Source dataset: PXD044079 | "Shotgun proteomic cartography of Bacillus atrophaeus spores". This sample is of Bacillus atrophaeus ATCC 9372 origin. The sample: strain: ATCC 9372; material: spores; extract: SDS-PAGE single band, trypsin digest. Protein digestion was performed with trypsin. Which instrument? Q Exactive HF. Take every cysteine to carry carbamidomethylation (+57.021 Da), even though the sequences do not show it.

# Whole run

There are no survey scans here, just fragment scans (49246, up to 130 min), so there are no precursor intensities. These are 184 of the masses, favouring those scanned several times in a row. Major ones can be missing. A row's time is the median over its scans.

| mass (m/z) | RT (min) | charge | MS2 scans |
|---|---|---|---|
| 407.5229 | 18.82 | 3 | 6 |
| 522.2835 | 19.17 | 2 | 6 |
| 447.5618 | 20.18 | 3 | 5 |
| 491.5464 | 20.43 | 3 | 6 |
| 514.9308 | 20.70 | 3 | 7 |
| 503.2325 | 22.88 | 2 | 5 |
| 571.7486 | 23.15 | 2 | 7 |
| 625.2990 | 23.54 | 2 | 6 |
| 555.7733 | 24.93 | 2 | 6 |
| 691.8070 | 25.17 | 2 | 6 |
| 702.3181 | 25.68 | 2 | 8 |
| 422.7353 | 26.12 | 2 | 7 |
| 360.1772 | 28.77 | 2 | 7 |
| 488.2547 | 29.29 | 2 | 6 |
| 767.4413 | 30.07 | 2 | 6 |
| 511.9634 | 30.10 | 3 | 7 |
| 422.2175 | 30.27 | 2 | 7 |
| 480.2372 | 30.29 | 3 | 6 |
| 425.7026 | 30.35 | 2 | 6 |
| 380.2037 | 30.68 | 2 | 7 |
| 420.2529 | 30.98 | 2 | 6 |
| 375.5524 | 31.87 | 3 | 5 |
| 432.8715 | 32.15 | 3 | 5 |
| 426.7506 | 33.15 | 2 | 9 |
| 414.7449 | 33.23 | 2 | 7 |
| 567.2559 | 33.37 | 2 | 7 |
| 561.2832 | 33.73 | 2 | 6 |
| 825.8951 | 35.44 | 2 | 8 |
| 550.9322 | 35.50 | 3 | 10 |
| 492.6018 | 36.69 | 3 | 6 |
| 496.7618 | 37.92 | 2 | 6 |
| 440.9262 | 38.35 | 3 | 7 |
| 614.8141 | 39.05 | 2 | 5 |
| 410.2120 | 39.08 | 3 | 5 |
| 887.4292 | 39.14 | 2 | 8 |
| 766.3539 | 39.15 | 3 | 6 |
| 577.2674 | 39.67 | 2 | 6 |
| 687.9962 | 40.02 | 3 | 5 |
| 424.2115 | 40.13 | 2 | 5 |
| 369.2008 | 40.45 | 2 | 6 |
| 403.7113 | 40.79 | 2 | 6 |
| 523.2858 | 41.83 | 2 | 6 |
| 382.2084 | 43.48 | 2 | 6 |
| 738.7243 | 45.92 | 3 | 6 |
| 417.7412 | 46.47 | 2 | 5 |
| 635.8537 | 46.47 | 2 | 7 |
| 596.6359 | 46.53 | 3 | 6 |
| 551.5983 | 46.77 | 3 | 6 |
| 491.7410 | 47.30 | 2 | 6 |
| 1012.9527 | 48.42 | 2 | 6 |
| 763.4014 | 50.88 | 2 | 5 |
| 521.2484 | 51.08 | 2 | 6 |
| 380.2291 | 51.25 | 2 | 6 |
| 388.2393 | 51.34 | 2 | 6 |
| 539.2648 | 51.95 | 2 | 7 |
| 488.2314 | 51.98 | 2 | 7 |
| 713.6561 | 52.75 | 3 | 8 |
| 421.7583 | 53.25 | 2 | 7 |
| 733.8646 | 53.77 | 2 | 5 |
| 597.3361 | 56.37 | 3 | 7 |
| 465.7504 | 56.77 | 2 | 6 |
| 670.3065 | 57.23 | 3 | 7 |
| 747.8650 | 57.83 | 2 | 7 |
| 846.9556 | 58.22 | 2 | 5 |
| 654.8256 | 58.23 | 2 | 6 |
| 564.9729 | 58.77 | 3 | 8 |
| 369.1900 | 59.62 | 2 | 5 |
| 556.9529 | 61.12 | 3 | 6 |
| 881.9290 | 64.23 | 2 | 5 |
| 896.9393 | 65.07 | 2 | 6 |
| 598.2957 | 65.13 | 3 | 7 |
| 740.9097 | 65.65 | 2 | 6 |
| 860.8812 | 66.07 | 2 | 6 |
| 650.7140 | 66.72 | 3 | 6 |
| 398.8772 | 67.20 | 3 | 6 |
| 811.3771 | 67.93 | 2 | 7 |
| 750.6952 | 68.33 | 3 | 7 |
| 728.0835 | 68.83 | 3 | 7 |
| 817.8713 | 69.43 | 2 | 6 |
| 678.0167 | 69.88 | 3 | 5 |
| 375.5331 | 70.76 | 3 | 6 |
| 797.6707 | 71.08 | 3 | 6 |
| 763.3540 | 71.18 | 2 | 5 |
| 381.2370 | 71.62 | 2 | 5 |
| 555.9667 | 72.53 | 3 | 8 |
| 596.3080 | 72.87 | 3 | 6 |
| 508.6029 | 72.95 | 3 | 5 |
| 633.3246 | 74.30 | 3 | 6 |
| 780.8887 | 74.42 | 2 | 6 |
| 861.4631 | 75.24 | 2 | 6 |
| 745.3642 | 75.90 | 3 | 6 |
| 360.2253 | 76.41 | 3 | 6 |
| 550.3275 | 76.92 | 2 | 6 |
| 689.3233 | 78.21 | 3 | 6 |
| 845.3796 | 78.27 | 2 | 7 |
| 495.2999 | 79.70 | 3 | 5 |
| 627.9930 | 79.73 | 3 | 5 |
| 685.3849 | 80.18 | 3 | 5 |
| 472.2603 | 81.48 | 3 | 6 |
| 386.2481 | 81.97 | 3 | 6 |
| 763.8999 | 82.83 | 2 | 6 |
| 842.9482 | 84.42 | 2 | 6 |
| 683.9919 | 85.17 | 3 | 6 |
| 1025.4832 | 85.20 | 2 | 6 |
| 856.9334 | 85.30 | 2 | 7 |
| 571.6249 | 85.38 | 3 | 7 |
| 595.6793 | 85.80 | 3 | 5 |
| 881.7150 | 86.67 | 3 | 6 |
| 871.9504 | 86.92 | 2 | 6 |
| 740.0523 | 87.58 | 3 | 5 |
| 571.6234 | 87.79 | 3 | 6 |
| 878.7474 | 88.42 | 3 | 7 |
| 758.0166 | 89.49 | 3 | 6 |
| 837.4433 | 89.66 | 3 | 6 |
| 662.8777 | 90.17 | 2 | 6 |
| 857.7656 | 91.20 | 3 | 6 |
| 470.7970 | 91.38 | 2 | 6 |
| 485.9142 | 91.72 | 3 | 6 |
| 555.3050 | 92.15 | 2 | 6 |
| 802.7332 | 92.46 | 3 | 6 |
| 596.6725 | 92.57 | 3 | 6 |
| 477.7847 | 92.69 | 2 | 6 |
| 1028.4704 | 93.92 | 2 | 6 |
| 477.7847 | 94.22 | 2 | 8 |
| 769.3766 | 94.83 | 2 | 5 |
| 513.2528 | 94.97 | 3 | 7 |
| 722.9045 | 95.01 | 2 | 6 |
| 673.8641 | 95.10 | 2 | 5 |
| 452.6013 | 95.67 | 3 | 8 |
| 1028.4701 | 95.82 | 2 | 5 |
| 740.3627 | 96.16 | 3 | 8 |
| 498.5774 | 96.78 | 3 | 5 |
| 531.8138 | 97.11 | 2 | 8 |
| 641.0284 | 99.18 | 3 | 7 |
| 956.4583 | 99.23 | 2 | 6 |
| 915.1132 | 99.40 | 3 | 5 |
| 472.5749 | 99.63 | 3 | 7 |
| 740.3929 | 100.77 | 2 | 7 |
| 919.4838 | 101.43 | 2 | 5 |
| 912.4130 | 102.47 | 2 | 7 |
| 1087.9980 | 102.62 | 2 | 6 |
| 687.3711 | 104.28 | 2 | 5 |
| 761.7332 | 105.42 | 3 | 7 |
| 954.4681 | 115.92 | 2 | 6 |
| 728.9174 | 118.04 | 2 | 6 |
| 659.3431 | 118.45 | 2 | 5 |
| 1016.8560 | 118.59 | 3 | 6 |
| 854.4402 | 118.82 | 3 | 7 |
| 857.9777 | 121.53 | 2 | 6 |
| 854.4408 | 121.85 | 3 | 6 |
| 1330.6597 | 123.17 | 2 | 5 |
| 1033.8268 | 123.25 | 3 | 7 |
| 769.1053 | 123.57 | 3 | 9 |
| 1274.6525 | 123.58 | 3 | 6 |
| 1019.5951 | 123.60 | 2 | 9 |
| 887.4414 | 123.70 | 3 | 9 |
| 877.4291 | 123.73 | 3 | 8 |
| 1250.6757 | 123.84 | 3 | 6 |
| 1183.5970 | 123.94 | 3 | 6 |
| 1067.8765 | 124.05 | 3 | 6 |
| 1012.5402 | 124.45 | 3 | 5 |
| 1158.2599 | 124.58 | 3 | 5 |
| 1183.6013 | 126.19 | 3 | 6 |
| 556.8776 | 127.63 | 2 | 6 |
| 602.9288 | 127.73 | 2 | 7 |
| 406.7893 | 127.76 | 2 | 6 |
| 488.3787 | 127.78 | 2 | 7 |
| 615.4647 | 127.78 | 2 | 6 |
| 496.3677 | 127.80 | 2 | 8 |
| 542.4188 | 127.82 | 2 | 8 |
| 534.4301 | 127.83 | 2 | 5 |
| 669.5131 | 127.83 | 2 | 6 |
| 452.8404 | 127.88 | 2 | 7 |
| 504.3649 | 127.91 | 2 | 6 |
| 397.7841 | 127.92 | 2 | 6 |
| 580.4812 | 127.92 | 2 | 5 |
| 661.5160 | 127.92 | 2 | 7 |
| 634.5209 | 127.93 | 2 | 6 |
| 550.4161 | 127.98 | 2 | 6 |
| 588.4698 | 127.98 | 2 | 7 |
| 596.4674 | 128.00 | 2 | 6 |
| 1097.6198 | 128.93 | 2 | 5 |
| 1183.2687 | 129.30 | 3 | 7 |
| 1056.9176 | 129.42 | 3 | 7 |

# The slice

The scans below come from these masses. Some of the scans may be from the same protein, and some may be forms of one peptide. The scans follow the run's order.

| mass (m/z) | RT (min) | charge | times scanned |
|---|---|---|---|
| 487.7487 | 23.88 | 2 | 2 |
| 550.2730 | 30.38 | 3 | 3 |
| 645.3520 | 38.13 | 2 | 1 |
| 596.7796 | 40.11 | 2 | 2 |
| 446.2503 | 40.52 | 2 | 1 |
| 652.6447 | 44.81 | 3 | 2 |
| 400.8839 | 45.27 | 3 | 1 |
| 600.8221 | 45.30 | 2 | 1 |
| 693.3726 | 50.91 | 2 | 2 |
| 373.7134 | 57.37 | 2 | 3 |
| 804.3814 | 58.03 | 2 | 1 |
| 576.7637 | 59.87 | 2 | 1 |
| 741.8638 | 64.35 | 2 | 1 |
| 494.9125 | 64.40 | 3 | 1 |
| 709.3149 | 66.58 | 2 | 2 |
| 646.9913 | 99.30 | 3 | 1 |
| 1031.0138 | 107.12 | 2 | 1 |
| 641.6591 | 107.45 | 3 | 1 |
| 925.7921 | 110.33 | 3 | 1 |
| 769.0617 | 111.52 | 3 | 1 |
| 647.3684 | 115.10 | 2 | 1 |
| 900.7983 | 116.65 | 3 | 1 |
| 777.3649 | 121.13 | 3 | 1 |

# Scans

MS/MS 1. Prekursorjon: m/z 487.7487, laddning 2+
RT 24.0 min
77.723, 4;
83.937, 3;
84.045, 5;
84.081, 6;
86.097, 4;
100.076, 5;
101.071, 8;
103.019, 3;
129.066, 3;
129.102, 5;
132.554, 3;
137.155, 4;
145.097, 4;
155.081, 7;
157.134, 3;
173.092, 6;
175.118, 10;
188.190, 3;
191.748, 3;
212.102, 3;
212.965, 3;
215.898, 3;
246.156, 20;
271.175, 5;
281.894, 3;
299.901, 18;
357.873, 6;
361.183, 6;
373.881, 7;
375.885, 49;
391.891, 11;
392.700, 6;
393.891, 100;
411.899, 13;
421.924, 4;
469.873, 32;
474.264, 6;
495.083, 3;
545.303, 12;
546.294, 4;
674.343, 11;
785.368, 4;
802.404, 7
Rank 1: ATQEAIDAR, almost certain
From: Band 7 domain-containing protein (BATR1942_06930, A0ABM5LX77)
Peak labels: 175.118 [y1 +R], 246.156 [y2 +A], 361.183 [y3 +D], 474.264 [y4 +I], 545.303 [y5 +A], 674.343 [y6 +E], 802.404 [y7 +Q], 173.092 [b2 +AT], 785.368 [y7-NH3], 392.700 [y7-H2O^2+], 155.081 [b2-H2O], 145.097 [a2], 84.045 [Imm-E-H2O], 86.097 [Imm-L/I], 101.071 [Imm-Q]

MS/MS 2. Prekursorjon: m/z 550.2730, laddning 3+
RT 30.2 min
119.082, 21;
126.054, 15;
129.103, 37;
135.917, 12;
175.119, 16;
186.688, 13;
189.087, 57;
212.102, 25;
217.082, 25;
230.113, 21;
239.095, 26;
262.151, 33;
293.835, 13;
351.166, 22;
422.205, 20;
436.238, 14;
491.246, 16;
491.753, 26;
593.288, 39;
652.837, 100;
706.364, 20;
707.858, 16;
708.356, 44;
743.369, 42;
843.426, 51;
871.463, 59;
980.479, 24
Rank 1: SEQPNIHHLTTESR, almost certain
From: N-acetylmuramic acid 6-phosphate etherase (murQ, A0ABN3ZH25)
Peak labels: 175.119 [y1 +R], 262.151 [y2 +S], 593.288 [y5 +TTE], 843.426 [y7 +HL], 980.479 [y8 +H], 652.837 [y11^2+ +PNI], 217.082 [b2 +SE], 707.858 [y12-H2O^2+], 708.356 [y12-NH3^2+], 189.087 [a2], 212.102 [int. PN]

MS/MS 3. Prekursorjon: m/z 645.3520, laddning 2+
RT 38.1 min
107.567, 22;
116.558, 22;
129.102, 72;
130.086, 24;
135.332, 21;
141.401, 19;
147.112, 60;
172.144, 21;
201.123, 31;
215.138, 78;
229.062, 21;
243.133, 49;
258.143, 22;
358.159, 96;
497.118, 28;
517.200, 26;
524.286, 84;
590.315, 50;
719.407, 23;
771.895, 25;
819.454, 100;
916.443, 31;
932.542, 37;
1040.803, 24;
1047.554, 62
Rank 1: LEDITKESVQK, almost certain
From: ATP-dependent dethiobiotin synthetase BioD (bioD, A0ABM5M052)
Peak labels: 147.112 [y1 +K], 590.315 [y5], 819.454 [y7 +TK], 932.542 [y8 +I], 524.286 [y9^2+ +D], 243.133 [b2 +LE], 358.159 [b3 +D], 129.102 [y1-H2O], 130.086 [y1-NH3], 258.143 [y2-NH3], 215.138 [a2]

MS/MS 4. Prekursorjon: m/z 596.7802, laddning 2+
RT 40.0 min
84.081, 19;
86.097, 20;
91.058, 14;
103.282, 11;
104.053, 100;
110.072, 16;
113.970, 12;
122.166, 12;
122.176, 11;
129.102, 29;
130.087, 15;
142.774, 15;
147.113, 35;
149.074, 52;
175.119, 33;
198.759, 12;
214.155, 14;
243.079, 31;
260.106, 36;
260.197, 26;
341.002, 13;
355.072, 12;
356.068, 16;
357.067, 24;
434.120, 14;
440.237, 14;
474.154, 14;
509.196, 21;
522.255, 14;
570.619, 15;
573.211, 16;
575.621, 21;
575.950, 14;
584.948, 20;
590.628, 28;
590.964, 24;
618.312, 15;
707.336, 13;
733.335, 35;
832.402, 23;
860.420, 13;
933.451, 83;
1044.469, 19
Rank 1: MQTVDNEDIK, almost certain
From: Band 7 domain-containing protein (BATR1942_06930, A0ABM5LX77)
Peak labels: 147.113 [y1 +K], 260.197 [y2 +I], 618.312 [y5 +NED], 733.335 [y6 +D], 832.402 [y7 +V], 933.451 [y8 +T], 260.106 [b2 +MQ], 129.102 [y1-H2O], 130.087 [y1-NH3], 522.255 [y9-H2O^2+], 243.079 [b2-NH3], 84.081 [Imm-K-NH3], 86.097 [Imm-L/I], 104.053 [Imm-M]

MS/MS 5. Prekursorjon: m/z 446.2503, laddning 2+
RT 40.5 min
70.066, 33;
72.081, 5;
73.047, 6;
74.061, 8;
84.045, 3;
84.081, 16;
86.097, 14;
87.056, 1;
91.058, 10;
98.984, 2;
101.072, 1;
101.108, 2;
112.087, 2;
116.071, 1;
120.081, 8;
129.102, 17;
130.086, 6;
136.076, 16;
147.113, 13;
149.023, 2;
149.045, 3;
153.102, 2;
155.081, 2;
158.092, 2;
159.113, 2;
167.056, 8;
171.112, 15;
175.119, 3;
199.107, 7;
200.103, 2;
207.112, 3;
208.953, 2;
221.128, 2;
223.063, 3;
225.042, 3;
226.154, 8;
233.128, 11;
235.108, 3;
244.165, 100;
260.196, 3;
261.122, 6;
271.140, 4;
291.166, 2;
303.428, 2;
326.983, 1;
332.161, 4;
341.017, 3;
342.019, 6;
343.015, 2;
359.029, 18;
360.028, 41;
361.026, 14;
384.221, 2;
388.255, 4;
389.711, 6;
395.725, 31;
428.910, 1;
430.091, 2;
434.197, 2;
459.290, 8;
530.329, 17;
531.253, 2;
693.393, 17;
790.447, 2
Rank 1: TPYAAGALK, almost certain
From: N-acetylmuramic acid 6-phosphate etherase (murQ, A0ABN3ZH25)
Peak labels: 147.113 [y1 +K], 260.196 [y2 +L], 388.255 [y4 +GA], 459.290 [y5 +A], 530.329 [y6 +A], 693.393 [y7 +Y], 790.447 [y8 +P], 395.725 [y8^2+], 199.107 [b2 +TP], 129.102 [y1-H2O], 130.086 [y1-NH3], 74.061 [a1], 171.112 [a2], 200.103 [int. AAG], 271.140 [int. AAGA], 332.161 [int. PYA], 531.253 [int. PYAAGA], 70.066 [Imm-P], 84.081 [Imm-K-NH3], 86.097 [Imm-L/I], 101.108 [Imm-K], 136.076 [Imm-Y]

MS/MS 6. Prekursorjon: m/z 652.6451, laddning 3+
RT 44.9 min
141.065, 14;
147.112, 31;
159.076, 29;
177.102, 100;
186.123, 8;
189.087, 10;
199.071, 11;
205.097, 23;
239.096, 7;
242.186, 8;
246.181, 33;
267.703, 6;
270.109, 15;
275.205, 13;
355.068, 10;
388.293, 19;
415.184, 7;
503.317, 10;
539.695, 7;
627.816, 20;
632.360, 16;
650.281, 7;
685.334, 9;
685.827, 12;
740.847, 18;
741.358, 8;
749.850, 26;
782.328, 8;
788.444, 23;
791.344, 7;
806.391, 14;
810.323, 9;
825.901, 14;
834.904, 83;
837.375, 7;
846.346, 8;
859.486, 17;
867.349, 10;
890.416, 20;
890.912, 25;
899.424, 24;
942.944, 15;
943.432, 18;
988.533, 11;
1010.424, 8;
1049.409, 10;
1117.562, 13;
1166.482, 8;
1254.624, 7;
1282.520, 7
Rank 1: ASEGIEDHEEAGVEDLKK, almost certain
From: N-acetylmuramic acid 6-phosphate etherase (murQ, A0ABN3ZH25)
Peak labels: 147.112 [y1 +K], 275.205 [y2 +K], 388.293 [y3 +L], 503.317 [y4 +D], 632.360 [y5 +E], 788.444 [y7 +GV], 859.486 [y8 +A], 988.533 [y9 +E], 1117.562 [y10 +E], 1254.624 [y11 +H], 627.816 [y11^2+], 685.334 [y12^2+ +D], 749.850 [y13^2+ +E], 806.391 [y14^2+ +I], 834.904 [y15^2+ +G], 899.424 [y16^2+ +E], 942.944 [y17^2+ +S], 159.076 [b2 +AS], 740.847 [y13-H2O^2+], 825.901 [y15-H2O^2+], 890.416 [y16-H2O^2+], 890.912 [y16-NH3^2+], 141.065 [b2-H2O], 270.109 [b3-H2O], 242.186 [int. LK]

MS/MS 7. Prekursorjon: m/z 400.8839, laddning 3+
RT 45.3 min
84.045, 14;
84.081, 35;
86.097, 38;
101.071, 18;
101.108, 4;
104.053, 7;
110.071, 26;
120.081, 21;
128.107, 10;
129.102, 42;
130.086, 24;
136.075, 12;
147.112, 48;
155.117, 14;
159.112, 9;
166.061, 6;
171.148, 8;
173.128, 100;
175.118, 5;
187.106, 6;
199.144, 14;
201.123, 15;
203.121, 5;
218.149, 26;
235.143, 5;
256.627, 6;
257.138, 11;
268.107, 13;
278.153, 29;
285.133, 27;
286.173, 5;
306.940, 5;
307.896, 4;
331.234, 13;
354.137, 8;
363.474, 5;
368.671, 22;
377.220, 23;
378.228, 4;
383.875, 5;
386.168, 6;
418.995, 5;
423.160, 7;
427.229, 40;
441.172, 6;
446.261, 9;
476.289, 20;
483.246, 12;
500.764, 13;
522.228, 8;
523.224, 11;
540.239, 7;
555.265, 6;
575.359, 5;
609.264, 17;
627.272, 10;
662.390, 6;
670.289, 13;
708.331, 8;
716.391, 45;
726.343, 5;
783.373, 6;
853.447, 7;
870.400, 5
Rank 1: TVFHGNVDIAK, almost certain
From: Metal-dependent hydrolase (BATR1942_02730, A0ABM5LUJ9)
Peak labels: 147.112 [y1 +K], 218.149 [y2 +A], 331.234 [y3 +I], 446.261 [y4 +D], 716.391 [y7 +GNV], 853.447 [y8 +H], 427.229 [y8^2+], 500.764 [y9^2+ +F], 201.123 [b2 +TV], 870.400 [b8], 129.102 [y1-H2O], 130.086 [y1-NH3], 483.246 [b9-H2O^2+], 173.128 [a2], 257.138 [int. FH-CO], 285.133 [int. FH], 386.168 [int. GNVD], 84.081 [Imm-K-NH3], 86.097 [Imm-L/I], 101.108 [Imm-K], 110.071 [Imm-H], 120.081 [Imm-F]
Looks chimeric with: TDHSVSVVVMK (3+, m/z 401.21): 278.153 [y2], 354.137 [b3], 377.220 [y3], 441.172 [b4], 476.289 [y4], 540.239 [b5], 575.359 [y5], 627.272 [b6], 662.390 [y6], 726.343 [b7]

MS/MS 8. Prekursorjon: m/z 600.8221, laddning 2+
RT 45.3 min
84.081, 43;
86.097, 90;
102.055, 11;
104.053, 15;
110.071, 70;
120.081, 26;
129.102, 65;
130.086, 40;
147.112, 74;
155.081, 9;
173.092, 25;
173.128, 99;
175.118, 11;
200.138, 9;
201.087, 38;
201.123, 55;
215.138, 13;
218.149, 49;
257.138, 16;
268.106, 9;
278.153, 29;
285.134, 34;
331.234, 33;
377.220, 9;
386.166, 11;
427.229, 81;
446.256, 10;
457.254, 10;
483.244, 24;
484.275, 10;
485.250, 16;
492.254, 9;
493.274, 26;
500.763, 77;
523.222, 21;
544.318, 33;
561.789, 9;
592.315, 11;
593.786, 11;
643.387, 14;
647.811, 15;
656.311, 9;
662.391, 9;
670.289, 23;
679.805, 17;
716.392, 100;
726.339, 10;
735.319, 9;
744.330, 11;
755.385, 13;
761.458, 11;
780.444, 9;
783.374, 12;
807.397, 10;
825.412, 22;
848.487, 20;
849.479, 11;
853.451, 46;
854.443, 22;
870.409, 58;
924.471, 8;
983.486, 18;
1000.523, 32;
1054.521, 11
Same neutral mass as scan 7, in a different charge state and at about the same time. The peaks in common include scan 7's y1, y2, y3, y4, y7, y8, y8^2+ and y9^2+.
Rank 1: TVFHGNVDIAK, almost certain
From: Metal-dependent hydrolase (BATR1942_02730, A0ABM5LUJ9)
Peak labels: 147.112 [y1 +K], 218.149 [y2 +A], 331.234 [y3 +I], 446.256 [y4 +D], 716.392 [y7 +GNV], 853.451 [y8 +H], 427.229 [y8^2+], 1000.523 [y9 +F], 500.763 [y9^2+], 201.123 [b2 +TV], 485.250 [b4 +FH], 656.311 [b6 +GN], 755.385 [b7 +V], 870.409 [b8 +D], 983.486 [b9 +I], 492.254 [b9^2+], 1054.521 [b10 +A], 129.102 [y1-H2O], 130.086 [y1-NH3], 200.138 [y2-H2O], 483.244 [b9-H2O^2+], 173.128 [a2], 457.254 [a4], 592.315 [parent-NH3^2+], 257.138 [int. FH-CO], 285.134 [int. FH], 386.166 [int. GNVD], 84.081 [Imm-K-NH3], 86.097 [Imm-L/I], 110.071 [Imm-H], 120.081 [Imm-F]
Looks chimeric with: TDHSVSVVVMK (2+, m/z 601.32): 278.153 [y2], 377.220 [y3], 662.391 [y6], 726.339 [b7], 761.458 [y7], 825.412 [b8], 848.487 [y8], 924.471 [b9]

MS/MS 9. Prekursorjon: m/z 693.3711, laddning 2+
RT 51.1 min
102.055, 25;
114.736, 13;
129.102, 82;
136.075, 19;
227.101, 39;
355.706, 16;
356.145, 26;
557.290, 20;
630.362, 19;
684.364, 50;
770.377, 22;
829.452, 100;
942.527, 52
Rank 1: EGEKIAQEVINR, highly likely
From: Lipoprotein (BATR1942_00845, A0ABM5LTH2)
Peak labels: 630.362 [y5], 829.452 [y7 +AQ], 942.527 [y8 +I], 557.290 [b5], 102.055 [a1], 684.364 [parent-H2O^2+]

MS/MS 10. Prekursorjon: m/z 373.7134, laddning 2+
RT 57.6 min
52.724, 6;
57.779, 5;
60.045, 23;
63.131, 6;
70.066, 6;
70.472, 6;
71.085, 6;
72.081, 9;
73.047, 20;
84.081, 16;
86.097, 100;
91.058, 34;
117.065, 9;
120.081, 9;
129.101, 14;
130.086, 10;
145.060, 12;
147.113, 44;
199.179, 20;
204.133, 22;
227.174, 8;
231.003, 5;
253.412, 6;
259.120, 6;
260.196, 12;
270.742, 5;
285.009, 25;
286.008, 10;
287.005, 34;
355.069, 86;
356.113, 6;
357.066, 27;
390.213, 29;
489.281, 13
Rank 1: SGLVWGK, almost certain
From: Metal-dependent hydrolase (BATR1942_02730, A0ABM5LUJ9)
Peak labels: 147.113 [y1 +K], 204.133 [y2 +G], 390.213 [y3 +W], 489.281 [y4 +V], 145.060 [b2 +SG], 129.101 [y1-H2O], 130.086 [y1-NH3], 60.045 [a1], 117.065 [a2], 72.081 [Imm-V], 84.081 [Imm-K-NH3], 86.097 [Imm-L/I]

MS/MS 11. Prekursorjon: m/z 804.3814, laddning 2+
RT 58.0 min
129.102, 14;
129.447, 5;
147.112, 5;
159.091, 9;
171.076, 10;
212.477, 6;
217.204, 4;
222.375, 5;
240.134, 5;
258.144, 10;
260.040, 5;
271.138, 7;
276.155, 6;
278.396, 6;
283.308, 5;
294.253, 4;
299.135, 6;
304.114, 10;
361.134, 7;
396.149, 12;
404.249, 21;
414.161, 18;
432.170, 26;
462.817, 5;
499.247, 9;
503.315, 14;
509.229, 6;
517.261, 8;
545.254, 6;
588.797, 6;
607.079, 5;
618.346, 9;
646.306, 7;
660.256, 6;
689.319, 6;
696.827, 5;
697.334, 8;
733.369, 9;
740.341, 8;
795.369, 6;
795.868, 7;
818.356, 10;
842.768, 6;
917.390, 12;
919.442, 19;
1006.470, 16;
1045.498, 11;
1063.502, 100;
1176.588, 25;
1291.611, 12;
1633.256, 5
Rank 1: AGSTDIGSWDDVKEK, almost certain
From: Lipoprotein (BATR1942_00845, A0ABM5LTH2)
Peak labels: 147.112 [y1 +K], 276.155 [y2 +E], 404.249 [y3 +K], 503.315 [y4 +V], 618.346 [y5 +D], 733.369 [y6 +D], 919.442 [y7 +W], 1006.470 [y8 +S], 1063.502 [y9 +G], 1176.588 [y10 +I], 588.797 [y10^2+], 1291.611 [y11 +D], 646.306 [y11^2+], 696.827 [y12^2+ +T], 740.341 [y13^2+ +S], 432.170 [b5], 545.254 [b6 +I], 129.102 [y1-H2O], 258.144 [y2-H2O], 1045.498 [y9-H2O], 299.135 [b4-H2O], 414.161 [b5-H2O], 517.261 [a6], 795.369 [parent-H2O^2+], 795.868 [parent-NH3^2+], 304.114 [int. STD], 361.134 [int. GSTD], 159.091 [Imm-W], 697.334 [y12^2+ 13C]

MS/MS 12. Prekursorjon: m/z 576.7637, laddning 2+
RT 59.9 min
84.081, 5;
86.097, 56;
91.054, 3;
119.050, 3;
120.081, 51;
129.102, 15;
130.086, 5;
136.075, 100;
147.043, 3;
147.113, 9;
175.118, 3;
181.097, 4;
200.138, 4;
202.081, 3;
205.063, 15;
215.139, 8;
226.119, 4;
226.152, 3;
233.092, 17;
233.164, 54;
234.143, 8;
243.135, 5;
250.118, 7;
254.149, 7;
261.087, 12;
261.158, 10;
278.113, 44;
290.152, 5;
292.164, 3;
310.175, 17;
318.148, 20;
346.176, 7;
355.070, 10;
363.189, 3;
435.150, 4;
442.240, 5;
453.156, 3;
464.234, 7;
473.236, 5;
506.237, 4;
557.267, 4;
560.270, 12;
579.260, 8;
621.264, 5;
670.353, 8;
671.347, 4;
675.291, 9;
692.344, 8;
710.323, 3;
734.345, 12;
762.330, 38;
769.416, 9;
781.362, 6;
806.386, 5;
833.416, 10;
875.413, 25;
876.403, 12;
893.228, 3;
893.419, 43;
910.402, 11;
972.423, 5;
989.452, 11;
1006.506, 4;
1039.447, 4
Rank 1: YNISDSYYK, almost certain
From: Lipoprotein (BATR1942_00845, A0ABM5LTH2)
Peak labels: 147.113 [y1 +K], 310.175 [y2 +Y], 473.236 [y3 +Y], 560.270 [y4 +S], 675.291 [y5 +D], 762.330 [y6 +S], 875.413 [y7 +I], 989.452 [y8 +N], 278.113 [b2 +YN], 129.102 [y1-H2O], 130.086 [y1-NH3], 292.164 [y2-H2O], 972.423 [y8-NH3], 261.087 [b2-NH3], 250.118 [a2], 84.081 [Imm-K-NH3], 86.097 [Imm-L/I], 136.075 [Imm-Y]
Looks chimeric with: FLSNLDTESK (2+, m/z 577.29): 234.143 [y2], 261.158 [b2], 363.189 [y3], 464.234 [y4], 579.260 [y5], 692.344 [y6], 806.386 [y7], 893.419 [y8], 1006.506 [y9]

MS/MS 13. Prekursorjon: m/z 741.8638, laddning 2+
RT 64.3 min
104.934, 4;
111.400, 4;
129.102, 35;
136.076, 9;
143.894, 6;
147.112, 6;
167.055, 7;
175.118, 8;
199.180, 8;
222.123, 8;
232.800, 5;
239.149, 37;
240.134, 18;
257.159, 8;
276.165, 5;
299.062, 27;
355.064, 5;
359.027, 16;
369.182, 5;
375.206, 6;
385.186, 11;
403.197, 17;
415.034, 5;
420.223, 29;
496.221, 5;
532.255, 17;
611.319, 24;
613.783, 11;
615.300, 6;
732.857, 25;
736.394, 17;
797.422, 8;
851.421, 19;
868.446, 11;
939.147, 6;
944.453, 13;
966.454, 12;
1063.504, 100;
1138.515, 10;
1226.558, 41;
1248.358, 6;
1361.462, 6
Rank 1: QKYPDDAELFTR, almost certain
From: Lipoprotein (BATR1942_00845, A0ABM5LTH2)
Peak labels: 175.118 [y1 +R], 276.165 [y2 +T], 736.394 [y6], 851.421 [y7 +D], 966.454 [y8 +D], 1063.504 [y9 +P], 532.255 [y9^2+], 1226.558 [y10 +Y], 613.783 [y10^2+], 257.159 [b2 +QK], 420.223 [b3 +Y], 239.149 [b2-H2O], 240.134 [b2-NH3], 403.197 [b3-NH3], 732.857 [parent-H2O^2+], 136.076 [Imm-Y]

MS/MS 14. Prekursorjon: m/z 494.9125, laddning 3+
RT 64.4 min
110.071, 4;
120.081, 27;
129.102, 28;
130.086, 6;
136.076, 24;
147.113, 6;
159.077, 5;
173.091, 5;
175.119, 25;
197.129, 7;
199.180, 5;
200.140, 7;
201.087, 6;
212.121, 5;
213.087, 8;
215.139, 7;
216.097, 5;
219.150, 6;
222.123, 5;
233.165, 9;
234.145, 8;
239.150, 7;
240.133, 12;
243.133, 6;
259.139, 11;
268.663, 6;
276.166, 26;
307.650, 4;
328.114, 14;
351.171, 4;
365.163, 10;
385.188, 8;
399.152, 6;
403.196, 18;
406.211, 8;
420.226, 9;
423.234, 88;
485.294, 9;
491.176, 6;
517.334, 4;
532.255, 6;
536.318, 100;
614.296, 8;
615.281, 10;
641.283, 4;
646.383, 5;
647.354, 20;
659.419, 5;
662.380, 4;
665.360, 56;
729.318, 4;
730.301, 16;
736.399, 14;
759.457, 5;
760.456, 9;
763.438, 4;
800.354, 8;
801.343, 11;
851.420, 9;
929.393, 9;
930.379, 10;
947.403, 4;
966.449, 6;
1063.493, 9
Same neutral mass as scan 13, in a different charge state and at about the same time. Shared peaks include that scan's b3, y1, y2, y6, y7, y8, y9 and y9^2+.
Rank 1: QKYPDDAELFTR, almost certain
From: Lipoprotein (BATR1942_00845, A0ABM5LTH2)
Peak labels: 175.119 [y1 +R], 276.166 [y2 +T], 423.234 [y3 +F], 212.121 [y3^2+], 536.318 [y4 +L], 268.663 [y4^2+], 665.360 [y5 +E], 736.399 [y6 +A], 851.420 [y7 +D], 966.449 [y8 +D], 1063.493 [y9 +P], 532.255 [y9^2+], 420.226 [b3 +QKY], 259.139 [b4^2+ +P], 947.403 [b8], 406.211 [y3-NH3], 647.354 [y5-H2O], 239.150 [b2-H2O], 240.133 [b2-NH3], 120.081 [b2-H2O^2+], 403.196 [b3-NH3], 614.296 [b5-H2O], 615.281 [b5-NH3], 307.650 [b5-H2O^2+], 729.318 [b6-H2O], 730.301 [b6-NH3], 365.163 [b6-H2O^2+], 800.354 [b7-H2O], 801.343 [b7-NH3], 929.393 [b8-H2O], 930.379 [b8-NH3], 173.091 [int. AE-CO], 201.087 [int. AE], 213.087 [int. PD], 215.139 [int. EL-CO], 243.133 [int. EL], 328.114 [int. PDD], 399.152 [int. PDDA], 491.176 [int. YPDD], 136.076 [Imm-Y]

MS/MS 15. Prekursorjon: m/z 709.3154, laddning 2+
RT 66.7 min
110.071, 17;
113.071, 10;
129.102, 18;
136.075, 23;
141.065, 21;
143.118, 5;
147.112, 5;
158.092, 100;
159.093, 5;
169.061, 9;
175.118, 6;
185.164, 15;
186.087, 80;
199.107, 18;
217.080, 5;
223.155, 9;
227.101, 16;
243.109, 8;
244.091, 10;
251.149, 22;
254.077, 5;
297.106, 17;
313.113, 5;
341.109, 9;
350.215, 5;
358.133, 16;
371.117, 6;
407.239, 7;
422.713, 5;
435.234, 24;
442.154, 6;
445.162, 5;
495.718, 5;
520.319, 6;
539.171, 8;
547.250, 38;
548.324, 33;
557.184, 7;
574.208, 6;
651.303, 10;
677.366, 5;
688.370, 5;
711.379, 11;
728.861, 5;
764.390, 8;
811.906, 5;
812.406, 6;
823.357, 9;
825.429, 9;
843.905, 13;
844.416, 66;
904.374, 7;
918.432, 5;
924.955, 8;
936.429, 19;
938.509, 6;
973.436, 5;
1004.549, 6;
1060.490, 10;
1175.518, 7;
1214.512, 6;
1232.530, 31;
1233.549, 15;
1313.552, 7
Rank 1: NAGDSEPTVHIYD, almost certain
From: Lipoprotein (BATR1942_00845, A0ABM5LTH2)
Peak labels: 297.106 [y2 +YD], 547.250 [y4 +HI], 844.416 [y7 +PTV], 422.713 [y7^2+], 1060.490 [y9 +SE], 1175.518 [y10 +D], 1232.530 [y11 +G], 186.087 [b2 +NA], 243.109 [b3 +G], 358.133 [b4 +D], 445.162 [b5 +S], 574.208 [b6 +E], 1214.512 [y11-H2O], 169.061 [b2-NH3], 341.109 [b4-NH3], 557.184 [b6-NH3], 495.718 [b10-H2O^2+], 158.092 [a2], 199.107 [int. PT], 217.080 [int. SE], 223.155 [int. HI-CO], 227.101 [int. EP], 244.091 [int. AGD], 251.149 [int. HI], 350.215 [int. VHI], 435.234 [int. PTVH], 711.379 [int. PTVHIY], 110.071 [Imm-H], 136.075 [Imm-Y], 159.093 [a2 13C]

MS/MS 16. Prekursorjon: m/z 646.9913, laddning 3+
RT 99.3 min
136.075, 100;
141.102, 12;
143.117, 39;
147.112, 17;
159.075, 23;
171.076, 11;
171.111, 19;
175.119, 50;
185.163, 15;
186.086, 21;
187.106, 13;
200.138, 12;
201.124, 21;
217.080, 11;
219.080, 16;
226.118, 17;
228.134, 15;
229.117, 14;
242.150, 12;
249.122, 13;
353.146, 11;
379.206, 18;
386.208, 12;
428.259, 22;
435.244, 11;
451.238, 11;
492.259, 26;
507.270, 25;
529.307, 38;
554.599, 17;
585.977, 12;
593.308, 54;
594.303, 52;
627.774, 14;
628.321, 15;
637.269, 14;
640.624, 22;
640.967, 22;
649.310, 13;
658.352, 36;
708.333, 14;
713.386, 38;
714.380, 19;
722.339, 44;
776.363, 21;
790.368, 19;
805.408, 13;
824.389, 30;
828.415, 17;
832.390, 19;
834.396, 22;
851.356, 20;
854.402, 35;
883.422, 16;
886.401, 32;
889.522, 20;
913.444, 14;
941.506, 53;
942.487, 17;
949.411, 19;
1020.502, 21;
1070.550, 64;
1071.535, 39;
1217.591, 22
Rank 1: LNTRLDIDEFETGLM[Oxidation]R, almost certain
From: Lipoprotein (BATR1942_00845, A0ABM5LTH2)
Peak labels: 175.119 [y1 +R], 435.244 [y3 +LM[Oxidation]], 492.259 [y4 +G], 593.308 [y5 +T], 722.339 [y6 +E], 913.444 [y15^2+], 228.134 [b2 +LN], 713.386 [b6], 941.506 [b8 +ID], 1070.550 [b9 +E], 428.259 [y4-CH4SO], 529.307 [y5-CH4SO], 658.352 [y6-CH4SO], 200.138 [a2]

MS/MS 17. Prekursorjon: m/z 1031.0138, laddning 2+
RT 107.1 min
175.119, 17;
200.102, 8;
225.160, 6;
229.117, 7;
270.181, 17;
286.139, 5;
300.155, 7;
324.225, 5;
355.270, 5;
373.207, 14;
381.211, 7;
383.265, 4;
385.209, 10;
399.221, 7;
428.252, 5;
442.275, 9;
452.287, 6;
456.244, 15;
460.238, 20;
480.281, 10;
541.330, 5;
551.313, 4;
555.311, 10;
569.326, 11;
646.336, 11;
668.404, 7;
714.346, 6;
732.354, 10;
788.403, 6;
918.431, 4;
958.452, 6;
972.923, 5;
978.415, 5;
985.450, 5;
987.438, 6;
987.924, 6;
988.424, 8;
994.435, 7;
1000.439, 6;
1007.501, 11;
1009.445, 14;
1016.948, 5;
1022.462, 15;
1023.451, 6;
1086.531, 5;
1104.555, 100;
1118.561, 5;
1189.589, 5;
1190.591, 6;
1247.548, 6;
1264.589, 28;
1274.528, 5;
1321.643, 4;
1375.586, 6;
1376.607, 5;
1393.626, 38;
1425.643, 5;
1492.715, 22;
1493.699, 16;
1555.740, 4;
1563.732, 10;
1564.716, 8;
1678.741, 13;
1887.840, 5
Rank 1: LGVLDAVECPPTYSVSPEK, almost certain
From: N-acetylmuramic acid 6-phosphate etherase (murQ, A0ABN3ZH25)
Peak labels: 373.207 [y3 +PEK], 460.238 [y4 +S], 646.336 [y6 +SV], 1007.501 [y9 +PTY], 1104.555 [y10 +P], 1264.589 [y11 +C], 1393.626 [y12 +E], 1563.732 [y14 +AV], 1678.741 [y15 +D], 270.181 [b3 +LGV], 383.265 [b4 +L], 569.326 [b6 +DA], 1247.548 [y11-NH3], 1376.607 [y12-NH3], 480.281 [b5-H2O], 551.313 [b6-H2O], 355.270 [a4], 541.330 [a6], 229.117 [int. LD], 286.139 [int. DAV], 300.155 [int. LDA], 385.209 [int. GVLD], 399.221 [int. VLDA]

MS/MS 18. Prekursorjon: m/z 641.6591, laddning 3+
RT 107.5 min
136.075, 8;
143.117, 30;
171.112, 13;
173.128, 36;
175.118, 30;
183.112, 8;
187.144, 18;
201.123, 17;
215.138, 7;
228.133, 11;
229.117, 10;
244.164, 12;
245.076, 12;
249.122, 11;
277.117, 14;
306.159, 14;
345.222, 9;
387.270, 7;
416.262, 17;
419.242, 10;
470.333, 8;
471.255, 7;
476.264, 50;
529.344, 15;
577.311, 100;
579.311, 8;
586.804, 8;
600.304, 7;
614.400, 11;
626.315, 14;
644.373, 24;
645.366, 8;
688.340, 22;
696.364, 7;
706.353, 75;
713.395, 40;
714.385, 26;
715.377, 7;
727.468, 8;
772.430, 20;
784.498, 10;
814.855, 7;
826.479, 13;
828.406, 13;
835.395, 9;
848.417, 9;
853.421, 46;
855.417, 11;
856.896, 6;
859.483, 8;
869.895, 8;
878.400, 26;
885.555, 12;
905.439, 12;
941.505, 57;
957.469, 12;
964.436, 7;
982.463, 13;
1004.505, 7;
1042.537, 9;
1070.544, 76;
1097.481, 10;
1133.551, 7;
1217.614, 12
Against scan 16, this peptide measures about 16.00 Da lighter. The peaks in common include scan 16's b2, b6, b8, b9 and y1. Shifted by that mass, divided by the ion's charge: scan 16's y3 to 419.242, y4 to 476.264, y5 to 577.311, y6 to 706.353, y15^2+ to 905.439.
Rank 1: LNTRLDIDEFETGLMR, almost certain
From: Lipoprotein (BATR1942_00845, A0ABM5LTH2)
Peak labels: 175.118 [y1 +R], 306.159 [y2 +M], 419.242 [y3 +L], 476.264 [y4 +G], 577.311 [y5 +T], 706.353 [y6 +E], 853.421 [y7 +F], 982.463 [y8 +E], 1097.481 [y9 +D], 848.417 [y14^2+], 905.439 [y15^2+ +N], 228.133 [b2 +LN], 713.395 [b6], 826.479 [b7 +I], 941.505 [b8 +D], 471.255 [b8^2+], 1070.544 [b9 +E], 1217.614 [b10 +F], 688.340 [y6-H2O], 696.364 [b6-NH3], 600.304 [b10-H2O^2+], 143.117 [int. GL-CO], 171.112 [int. GL], 201.123 [int. LD-CO], 229.117 [int. LD], 245.076 [int. DE], 249.122 [int. EF-CO], 277.117 [int. EF]

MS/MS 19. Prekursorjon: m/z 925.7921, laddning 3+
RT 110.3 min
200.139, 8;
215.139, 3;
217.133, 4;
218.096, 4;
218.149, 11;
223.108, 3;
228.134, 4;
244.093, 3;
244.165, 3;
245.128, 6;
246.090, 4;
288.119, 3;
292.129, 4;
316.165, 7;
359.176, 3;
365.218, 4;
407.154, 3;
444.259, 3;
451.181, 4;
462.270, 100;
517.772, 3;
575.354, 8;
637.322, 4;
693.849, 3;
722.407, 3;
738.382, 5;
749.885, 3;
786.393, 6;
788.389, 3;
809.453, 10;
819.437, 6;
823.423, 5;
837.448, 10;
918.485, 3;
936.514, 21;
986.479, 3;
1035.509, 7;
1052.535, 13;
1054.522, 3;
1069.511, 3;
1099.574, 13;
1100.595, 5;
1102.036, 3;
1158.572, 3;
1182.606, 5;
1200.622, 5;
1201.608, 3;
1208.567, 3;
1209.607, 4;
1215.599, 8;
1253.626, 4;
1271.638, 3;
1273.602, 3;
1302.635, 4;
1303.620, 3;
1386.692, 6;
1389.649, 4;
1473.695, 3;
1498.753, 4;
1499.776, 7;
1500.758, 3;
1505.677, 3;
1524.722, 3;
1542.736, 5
Rank 1: ITDGIHTVVYTADSSYQDSFIPFAK, almost certain
From: Metal-dependent hydrolase (BATR1942_02730, A0ABM5LUJ9)
Peak labels: 218.149 [y2 +AK], 365.218 [y3 +F], 462.270 [y4 +P], 575.354 [y5 +I], 809.453 [y7 +SF], 1052.535 [y9 +QD], 1215.599 [y10 +Y], 1302.635 [y11 +S], 1389.649 [y12 +S], 215.139 [b2 +IT], 637.322 [b6], 738.382 [b7 +T], 837.448 [b8 +V], 936.514 [b9 +V], 1099.574 [b10 +Y], 1200.622 [b11 +T], 1271.638 [b12 +A], 1386.692 [b13 +D], 693.849 [b13^2+], 1473.695 [b14 +S], 200.139 [y2-H2O], 444.259 [y4-H2O], 1035.509 [y9-NH3], 517.772 [y9-H2O^2+], 819.437 [b8-H2O], 1182.606 [b11-H2O], 1542.736 [b15-H2O], 217.133 [int. PF-CO], 244.093 [int. QD], 245.128 [int. PF], 288.119 [int. TAD], 292.129 [int. YQ], 316.165 [int. PFA], 407.154 [int. YQD], 451.181 [int. YTAD]

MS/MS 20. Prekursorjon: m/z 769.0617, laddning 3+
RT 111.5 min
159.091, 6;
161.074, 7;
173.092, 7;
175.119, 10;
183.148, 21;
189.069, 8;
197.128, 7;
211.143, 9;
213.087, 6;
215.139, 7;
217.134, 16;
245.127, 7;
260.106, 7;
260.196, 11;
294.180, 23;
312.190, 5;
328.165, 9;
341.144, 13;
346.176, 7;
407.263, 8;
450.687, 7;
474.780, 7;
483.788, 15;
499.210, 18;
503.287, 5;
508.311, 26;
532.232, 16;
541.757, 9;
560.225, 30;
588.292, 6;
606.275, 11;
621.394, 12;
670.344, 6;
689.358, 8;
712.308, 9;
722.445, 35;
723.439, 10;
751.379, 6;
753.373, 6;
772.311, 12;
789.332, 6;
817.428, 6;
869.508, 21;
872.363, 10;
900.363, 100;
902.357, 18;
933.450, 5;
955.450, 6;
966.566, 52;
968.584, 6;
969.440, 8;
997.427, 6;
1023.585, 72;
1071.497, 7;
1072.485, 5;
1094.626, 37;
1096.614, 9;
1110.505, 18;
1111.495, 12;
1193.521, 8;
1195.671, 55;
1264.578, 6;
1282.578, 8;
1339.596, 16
Rank 1: GMAYHPDQPLTAGPFTITFLK, almost certain
From: Metal-dependent hydrolase (BATR1942_02730, A0ABM5LUJ9)
Peak labels: 260.196 [y2 +LK], 407.263 [y3 +F], 508.311 [y4 +T], 621.394 [y5 +I], 722.445 [y6 +T], 869.508 [y7 +F], 966.566 [y8 +P], 483.788 [y8^2+], 1023.585 [y9 +G], 1094.626 [y10 +A], 1195.671 [y11 +T], 189.069 [b2 +GM], 260.106 [b3 +A], 560.225 [b5 +YH], 772.311 [b7 +PD], 900.363 [b8 +Q], 450.687 [b8^2+], 997.427 [b9 +P], 499.210 [b9^2+], 1110.505 [b10 +L], 606.275 [b11^2+ +T], 1282.578 [b12 +A], 1339.596 [b13 +G], 474.780 [y8-H2O^2+], 503.287 [y9-H2O^2+], 1193.521 [b11-H2O], 1264.578 [b12-H2O], 161.074 [a2], 532.232 [a5], 173.092 [int. TA], 183.148 [int. PL-CO], 197.128 [int. LT-H2O], 211.143 [int. PL], 213.087 [int. PD], 215.139 [int. LT], 217.134 [int. PF-CO], 245.127 [int. PF], 294.180 [int. PLT-H2O], 312.190 [int. PLT], 328.165 [int. PFT-H2O], 341.144 [int. PDQ], 346.176 [int. PFT]

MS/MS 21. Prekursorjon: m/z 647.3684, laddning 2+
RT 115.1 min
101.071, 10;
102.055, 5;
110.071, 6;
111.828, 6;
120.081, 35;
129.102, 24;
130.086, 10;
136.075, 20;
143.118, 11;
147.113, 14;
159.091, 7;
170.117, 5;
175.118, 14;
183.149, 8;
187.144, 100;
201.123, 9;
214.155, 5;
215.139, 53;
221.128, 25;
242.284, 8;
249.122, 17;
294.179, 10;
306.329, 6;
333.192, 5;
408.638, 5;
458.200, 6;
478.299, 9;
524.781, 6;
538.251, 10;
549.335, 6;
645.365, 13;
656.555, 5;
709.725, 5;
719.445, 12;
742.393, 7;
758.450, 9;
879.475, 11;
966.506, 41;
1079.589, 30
Rank 1: TIISCGLAALFK, almost certain
From: ATP-dependent dethiobiotin synthetase BioD (bioD, A0ABM5M052)
Peak labels: 147.113 [y1 +K], 294.179 [y2 +F], 478.299 [y4 +AL], 549.335 [y5 +A], 719.445 [y7 +GL], 879.475 [y8 +C], 966.506 [y9 +S], 1079.589 [y10 +I], 215.139 [b2 +TI], 129.102 [y1-H2O], 130.086 [y1-NH3], 187.144 [a2], 201.123 [int. IS], 120.081 [Imm-F]

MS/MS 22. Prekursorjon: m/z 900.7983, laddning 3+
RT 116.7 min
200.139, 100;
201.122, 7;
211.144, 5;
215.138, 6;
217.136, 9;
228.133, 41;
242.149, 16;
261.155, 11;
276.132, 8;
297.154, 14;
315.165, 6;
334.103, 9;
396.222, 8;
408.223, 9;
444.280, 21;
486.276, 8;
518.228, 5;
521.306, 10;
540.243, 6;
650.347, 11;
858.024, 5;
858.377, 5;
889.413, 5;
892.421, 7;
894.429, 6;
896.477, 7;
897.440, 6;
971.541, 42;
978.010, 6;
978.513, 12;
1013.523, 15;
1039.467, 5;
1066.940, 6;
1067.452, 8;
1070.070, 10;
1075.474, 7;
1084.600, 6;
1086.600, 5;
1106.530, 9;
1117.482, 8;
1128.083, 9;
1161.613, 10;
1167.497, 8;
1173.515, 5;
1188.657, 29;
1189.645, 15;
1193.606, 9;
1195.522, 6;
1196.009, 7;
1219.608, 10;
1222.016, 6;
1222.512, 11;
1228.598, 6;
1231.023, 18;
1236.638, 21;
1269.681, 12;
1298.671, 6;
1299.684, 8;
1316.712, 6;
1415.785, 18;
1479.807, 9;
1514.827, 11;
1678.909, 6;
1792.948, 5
Rank 1: NISMDIAYNYVVQPDKVVELFNK selected as M+1, almost certain
From: Band 7 domain-containing protein (BATR1942_06930, A0ABM5LX77)
Peak labels: 261.155 [y2 +NK], 408.223 [y3 +F], 521.306 [y4 +L], 650.347 [y5 +E], 1188.657 [y10], 1316.712 [y11 +Q], 1415.785 [y12 +V], 896.477 [y15^2+ +NYV], 978.010 [y16^2+ +Y], 1013.523 [y17^2+ +A], 1070.070 [y18^2+ +I], 228.133 [b2 +NI], 315.165 [b3 +S], 1299.684 [y11-NH3], 297.154 [b3-H2O], 200.139 [a2], 201.122 [int. IS], 334.103 [int. SMD], 540.243 [int. YNYV], 978.513 [y16^2+ 13C]

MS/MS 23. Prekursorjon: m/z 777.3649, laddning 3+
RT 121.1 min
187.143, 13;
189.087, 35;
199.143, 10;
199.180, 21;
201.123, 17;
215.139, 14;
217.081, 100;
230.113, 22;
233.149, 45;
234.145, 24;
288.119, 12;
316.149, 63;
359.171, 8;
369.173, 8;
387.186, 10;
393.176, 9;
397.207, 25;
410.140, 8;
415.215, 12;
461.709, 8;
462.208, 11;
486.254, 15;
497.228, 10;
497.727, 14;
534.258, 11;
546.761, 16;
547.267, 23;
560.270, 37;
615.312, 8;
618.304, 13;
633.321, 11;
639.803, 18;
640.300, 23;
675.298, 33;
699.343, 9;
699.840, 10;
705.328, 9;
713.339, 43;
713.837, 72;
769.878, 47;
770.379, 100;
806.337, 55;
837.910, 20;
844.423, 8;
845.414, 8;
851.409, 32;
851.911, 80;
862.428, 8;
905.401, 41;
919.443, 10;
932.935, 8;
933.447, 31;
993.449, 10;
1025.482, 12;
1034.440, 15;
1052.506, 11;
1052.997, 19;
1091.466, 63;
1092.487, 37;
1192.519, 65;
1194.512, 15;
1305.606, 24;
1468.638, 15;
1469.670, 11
Rank 1: SEVVAFTQYLTGEVMDYYSK, almost certain
From: Lipoprotein (BATR1942_00845, A0ABM5LTH2)
Peak labels: 234.145 [y2 +SK], 397.207 [y3 +Y], 560.270 [y4 +Y], 675.298 [y5 +D], 806.337 [y6 +M], 905.401 [y7 +V], 1034.440 [y8 +E], 1091.466 [y9 +G], 1192.519 [y10 +T], 1305.606 [y11 +L], 217.081 [b2 +SE], 316.149 [b3 +V], 415.215 [b4 +V], 486.254 [b5 +A], 633.321 [b6 +F], 862.428 [b8 +TQ], 1025.482 [b9 +Y], 615.312 [b6-H2O], 844.423 [b8-H2O], 189.087 [a2], 187.143 [int. LT-CO], 199.143 [int. VV], 215.139 [int. LT], 230.113 [int. TQ], 288.119 [int. TGE], 387.186 [int. TGEV], 393.176 [int. TQY]

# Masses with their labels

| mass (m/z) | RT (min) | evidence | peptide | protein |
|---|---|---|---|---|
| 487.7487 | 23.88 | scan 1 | ATQEAIDAR | Band 7 domain-containing protein (A0ABM5LX77) |
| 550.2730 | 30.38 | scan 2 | SEQPNIHHLTTESR | murQ |
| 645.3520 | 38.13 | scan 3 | LEDITKESVQK | bioD |
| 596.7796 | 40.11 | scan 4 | MQTVDNEDIK | Band 7 domain-containing protein (A0ABM5LX77) |
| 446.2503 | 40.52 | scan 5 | TPYAAGALK | murQ |
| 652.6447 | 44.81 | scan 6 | ASEGIEDHEEAGVEDLKK | murQ |
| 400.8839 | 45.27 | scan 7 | TVFHGNVDIAK | Metal-dependent hydrolase (A0ABM5LUJ9) |
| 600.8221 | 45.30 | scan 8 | TVFHGNVDIAK | Metal-dependent hydrolase (A0ABM5LUJ9) |
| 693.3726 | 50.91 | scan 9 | EGEKIAQEVINR | Lipoprotein (A0ABM5LTH2) |
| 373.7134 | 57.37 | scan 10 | SGLVWGK | Metal-dependent hydrolase (A0ABM5LUJ9) |
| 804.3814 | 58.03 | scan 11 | AGSTDIGSWDDVKEK | Lipoprotein (A0ABM5LTH2) |
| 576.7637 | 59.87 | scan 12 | YNISDSYYK | Lipoprotein (A0ABM5LTH2) |
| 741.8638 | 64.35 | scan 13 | QKYPDDAELFTR | Lipoprotein (A0ABM5LTH2) |
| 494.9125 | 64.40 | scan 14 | QKYPDDAELFTR | Lipoprotein (A0ABM5LTH2) |
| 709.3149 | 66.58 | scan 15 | NAGDSEPTVHIYD | Lipoprotein (A0ABM5LTH2) |
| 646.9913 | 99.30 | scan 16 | LNTRLDIDEFETGLM[Oxidation]R | Lipoprotein (A0ABM5LTH2) |
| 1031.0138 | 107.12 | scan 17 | LGVLDAVECPPTYSVSPEK | murQ |
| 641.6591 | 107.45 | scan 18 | LNTRLDIDEFETGLMR | Lipoprotein (A0ABM5LTH2) |
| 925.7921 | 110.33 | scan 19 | ITDGIHTVVYTADSSYQDSFIPFAK | Metal-dependent hydrolase (A0ABM5LUJ9) |
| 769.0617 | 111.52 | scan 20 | GMAYHPDQPLTAGPFTITFLK | Metal-dependent hydrolase (A0ABM5LUJ9) |
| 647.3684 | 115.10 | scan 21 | TIISCGLAALFK | bioD |
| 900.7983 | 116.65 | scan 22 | NISMDIAYNYVVQPDKVVELFNK selected as M+1 | Band 7 domain-containing protein (A0ABM5LX77) |
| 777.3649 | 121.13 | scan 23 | SEVVAFTQYLTGEVMDYYSK | Lipoprotein (A0ABM5LTH2) |

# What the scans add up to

- Scans 1, 4 and 22: 3 peptides of Band 7 domain-containing protein (BATR1942_06930, A0ABM5LX77). These scans cover residues 76-85, 93-115 and 189-197 of its 277 residues.
- Scans 2, 5, 6 and 17: 4 peptides of N-acetylmuramic acid 6-phosphate etherase (murQ, A0ABN3ZH25). These scans cover residues 2-15, 80-98, 113-130 and 148-156 of its 305 residues.
- Scans 3 and 21: 2 peptides of ATP-dependent dethiobiotin synthetase BioD (bioD, A0ABM5M052). These scans cover residues 16-27 and 204-214 of its 233 residues.
- Scans 7, 8, 10, 19 and 20: 4 peptides of Metal-dependent hydrolase (BATR1942_02730, A0ABM5LUJ9). These scans cover residues 111-131, 143-167 and 227-244 of its 244 residues.
- Scans 9, 11, 12, 13, 14, 15, 16, 18 and 23: 7 peptides of Lipoprotein (BATR1942_00845, A0ABM5LTH2). These scans cover residues 48-56, 74-89, 217-228, 266-280, 292-303, 344-363 and 385-397 of its 397 residues.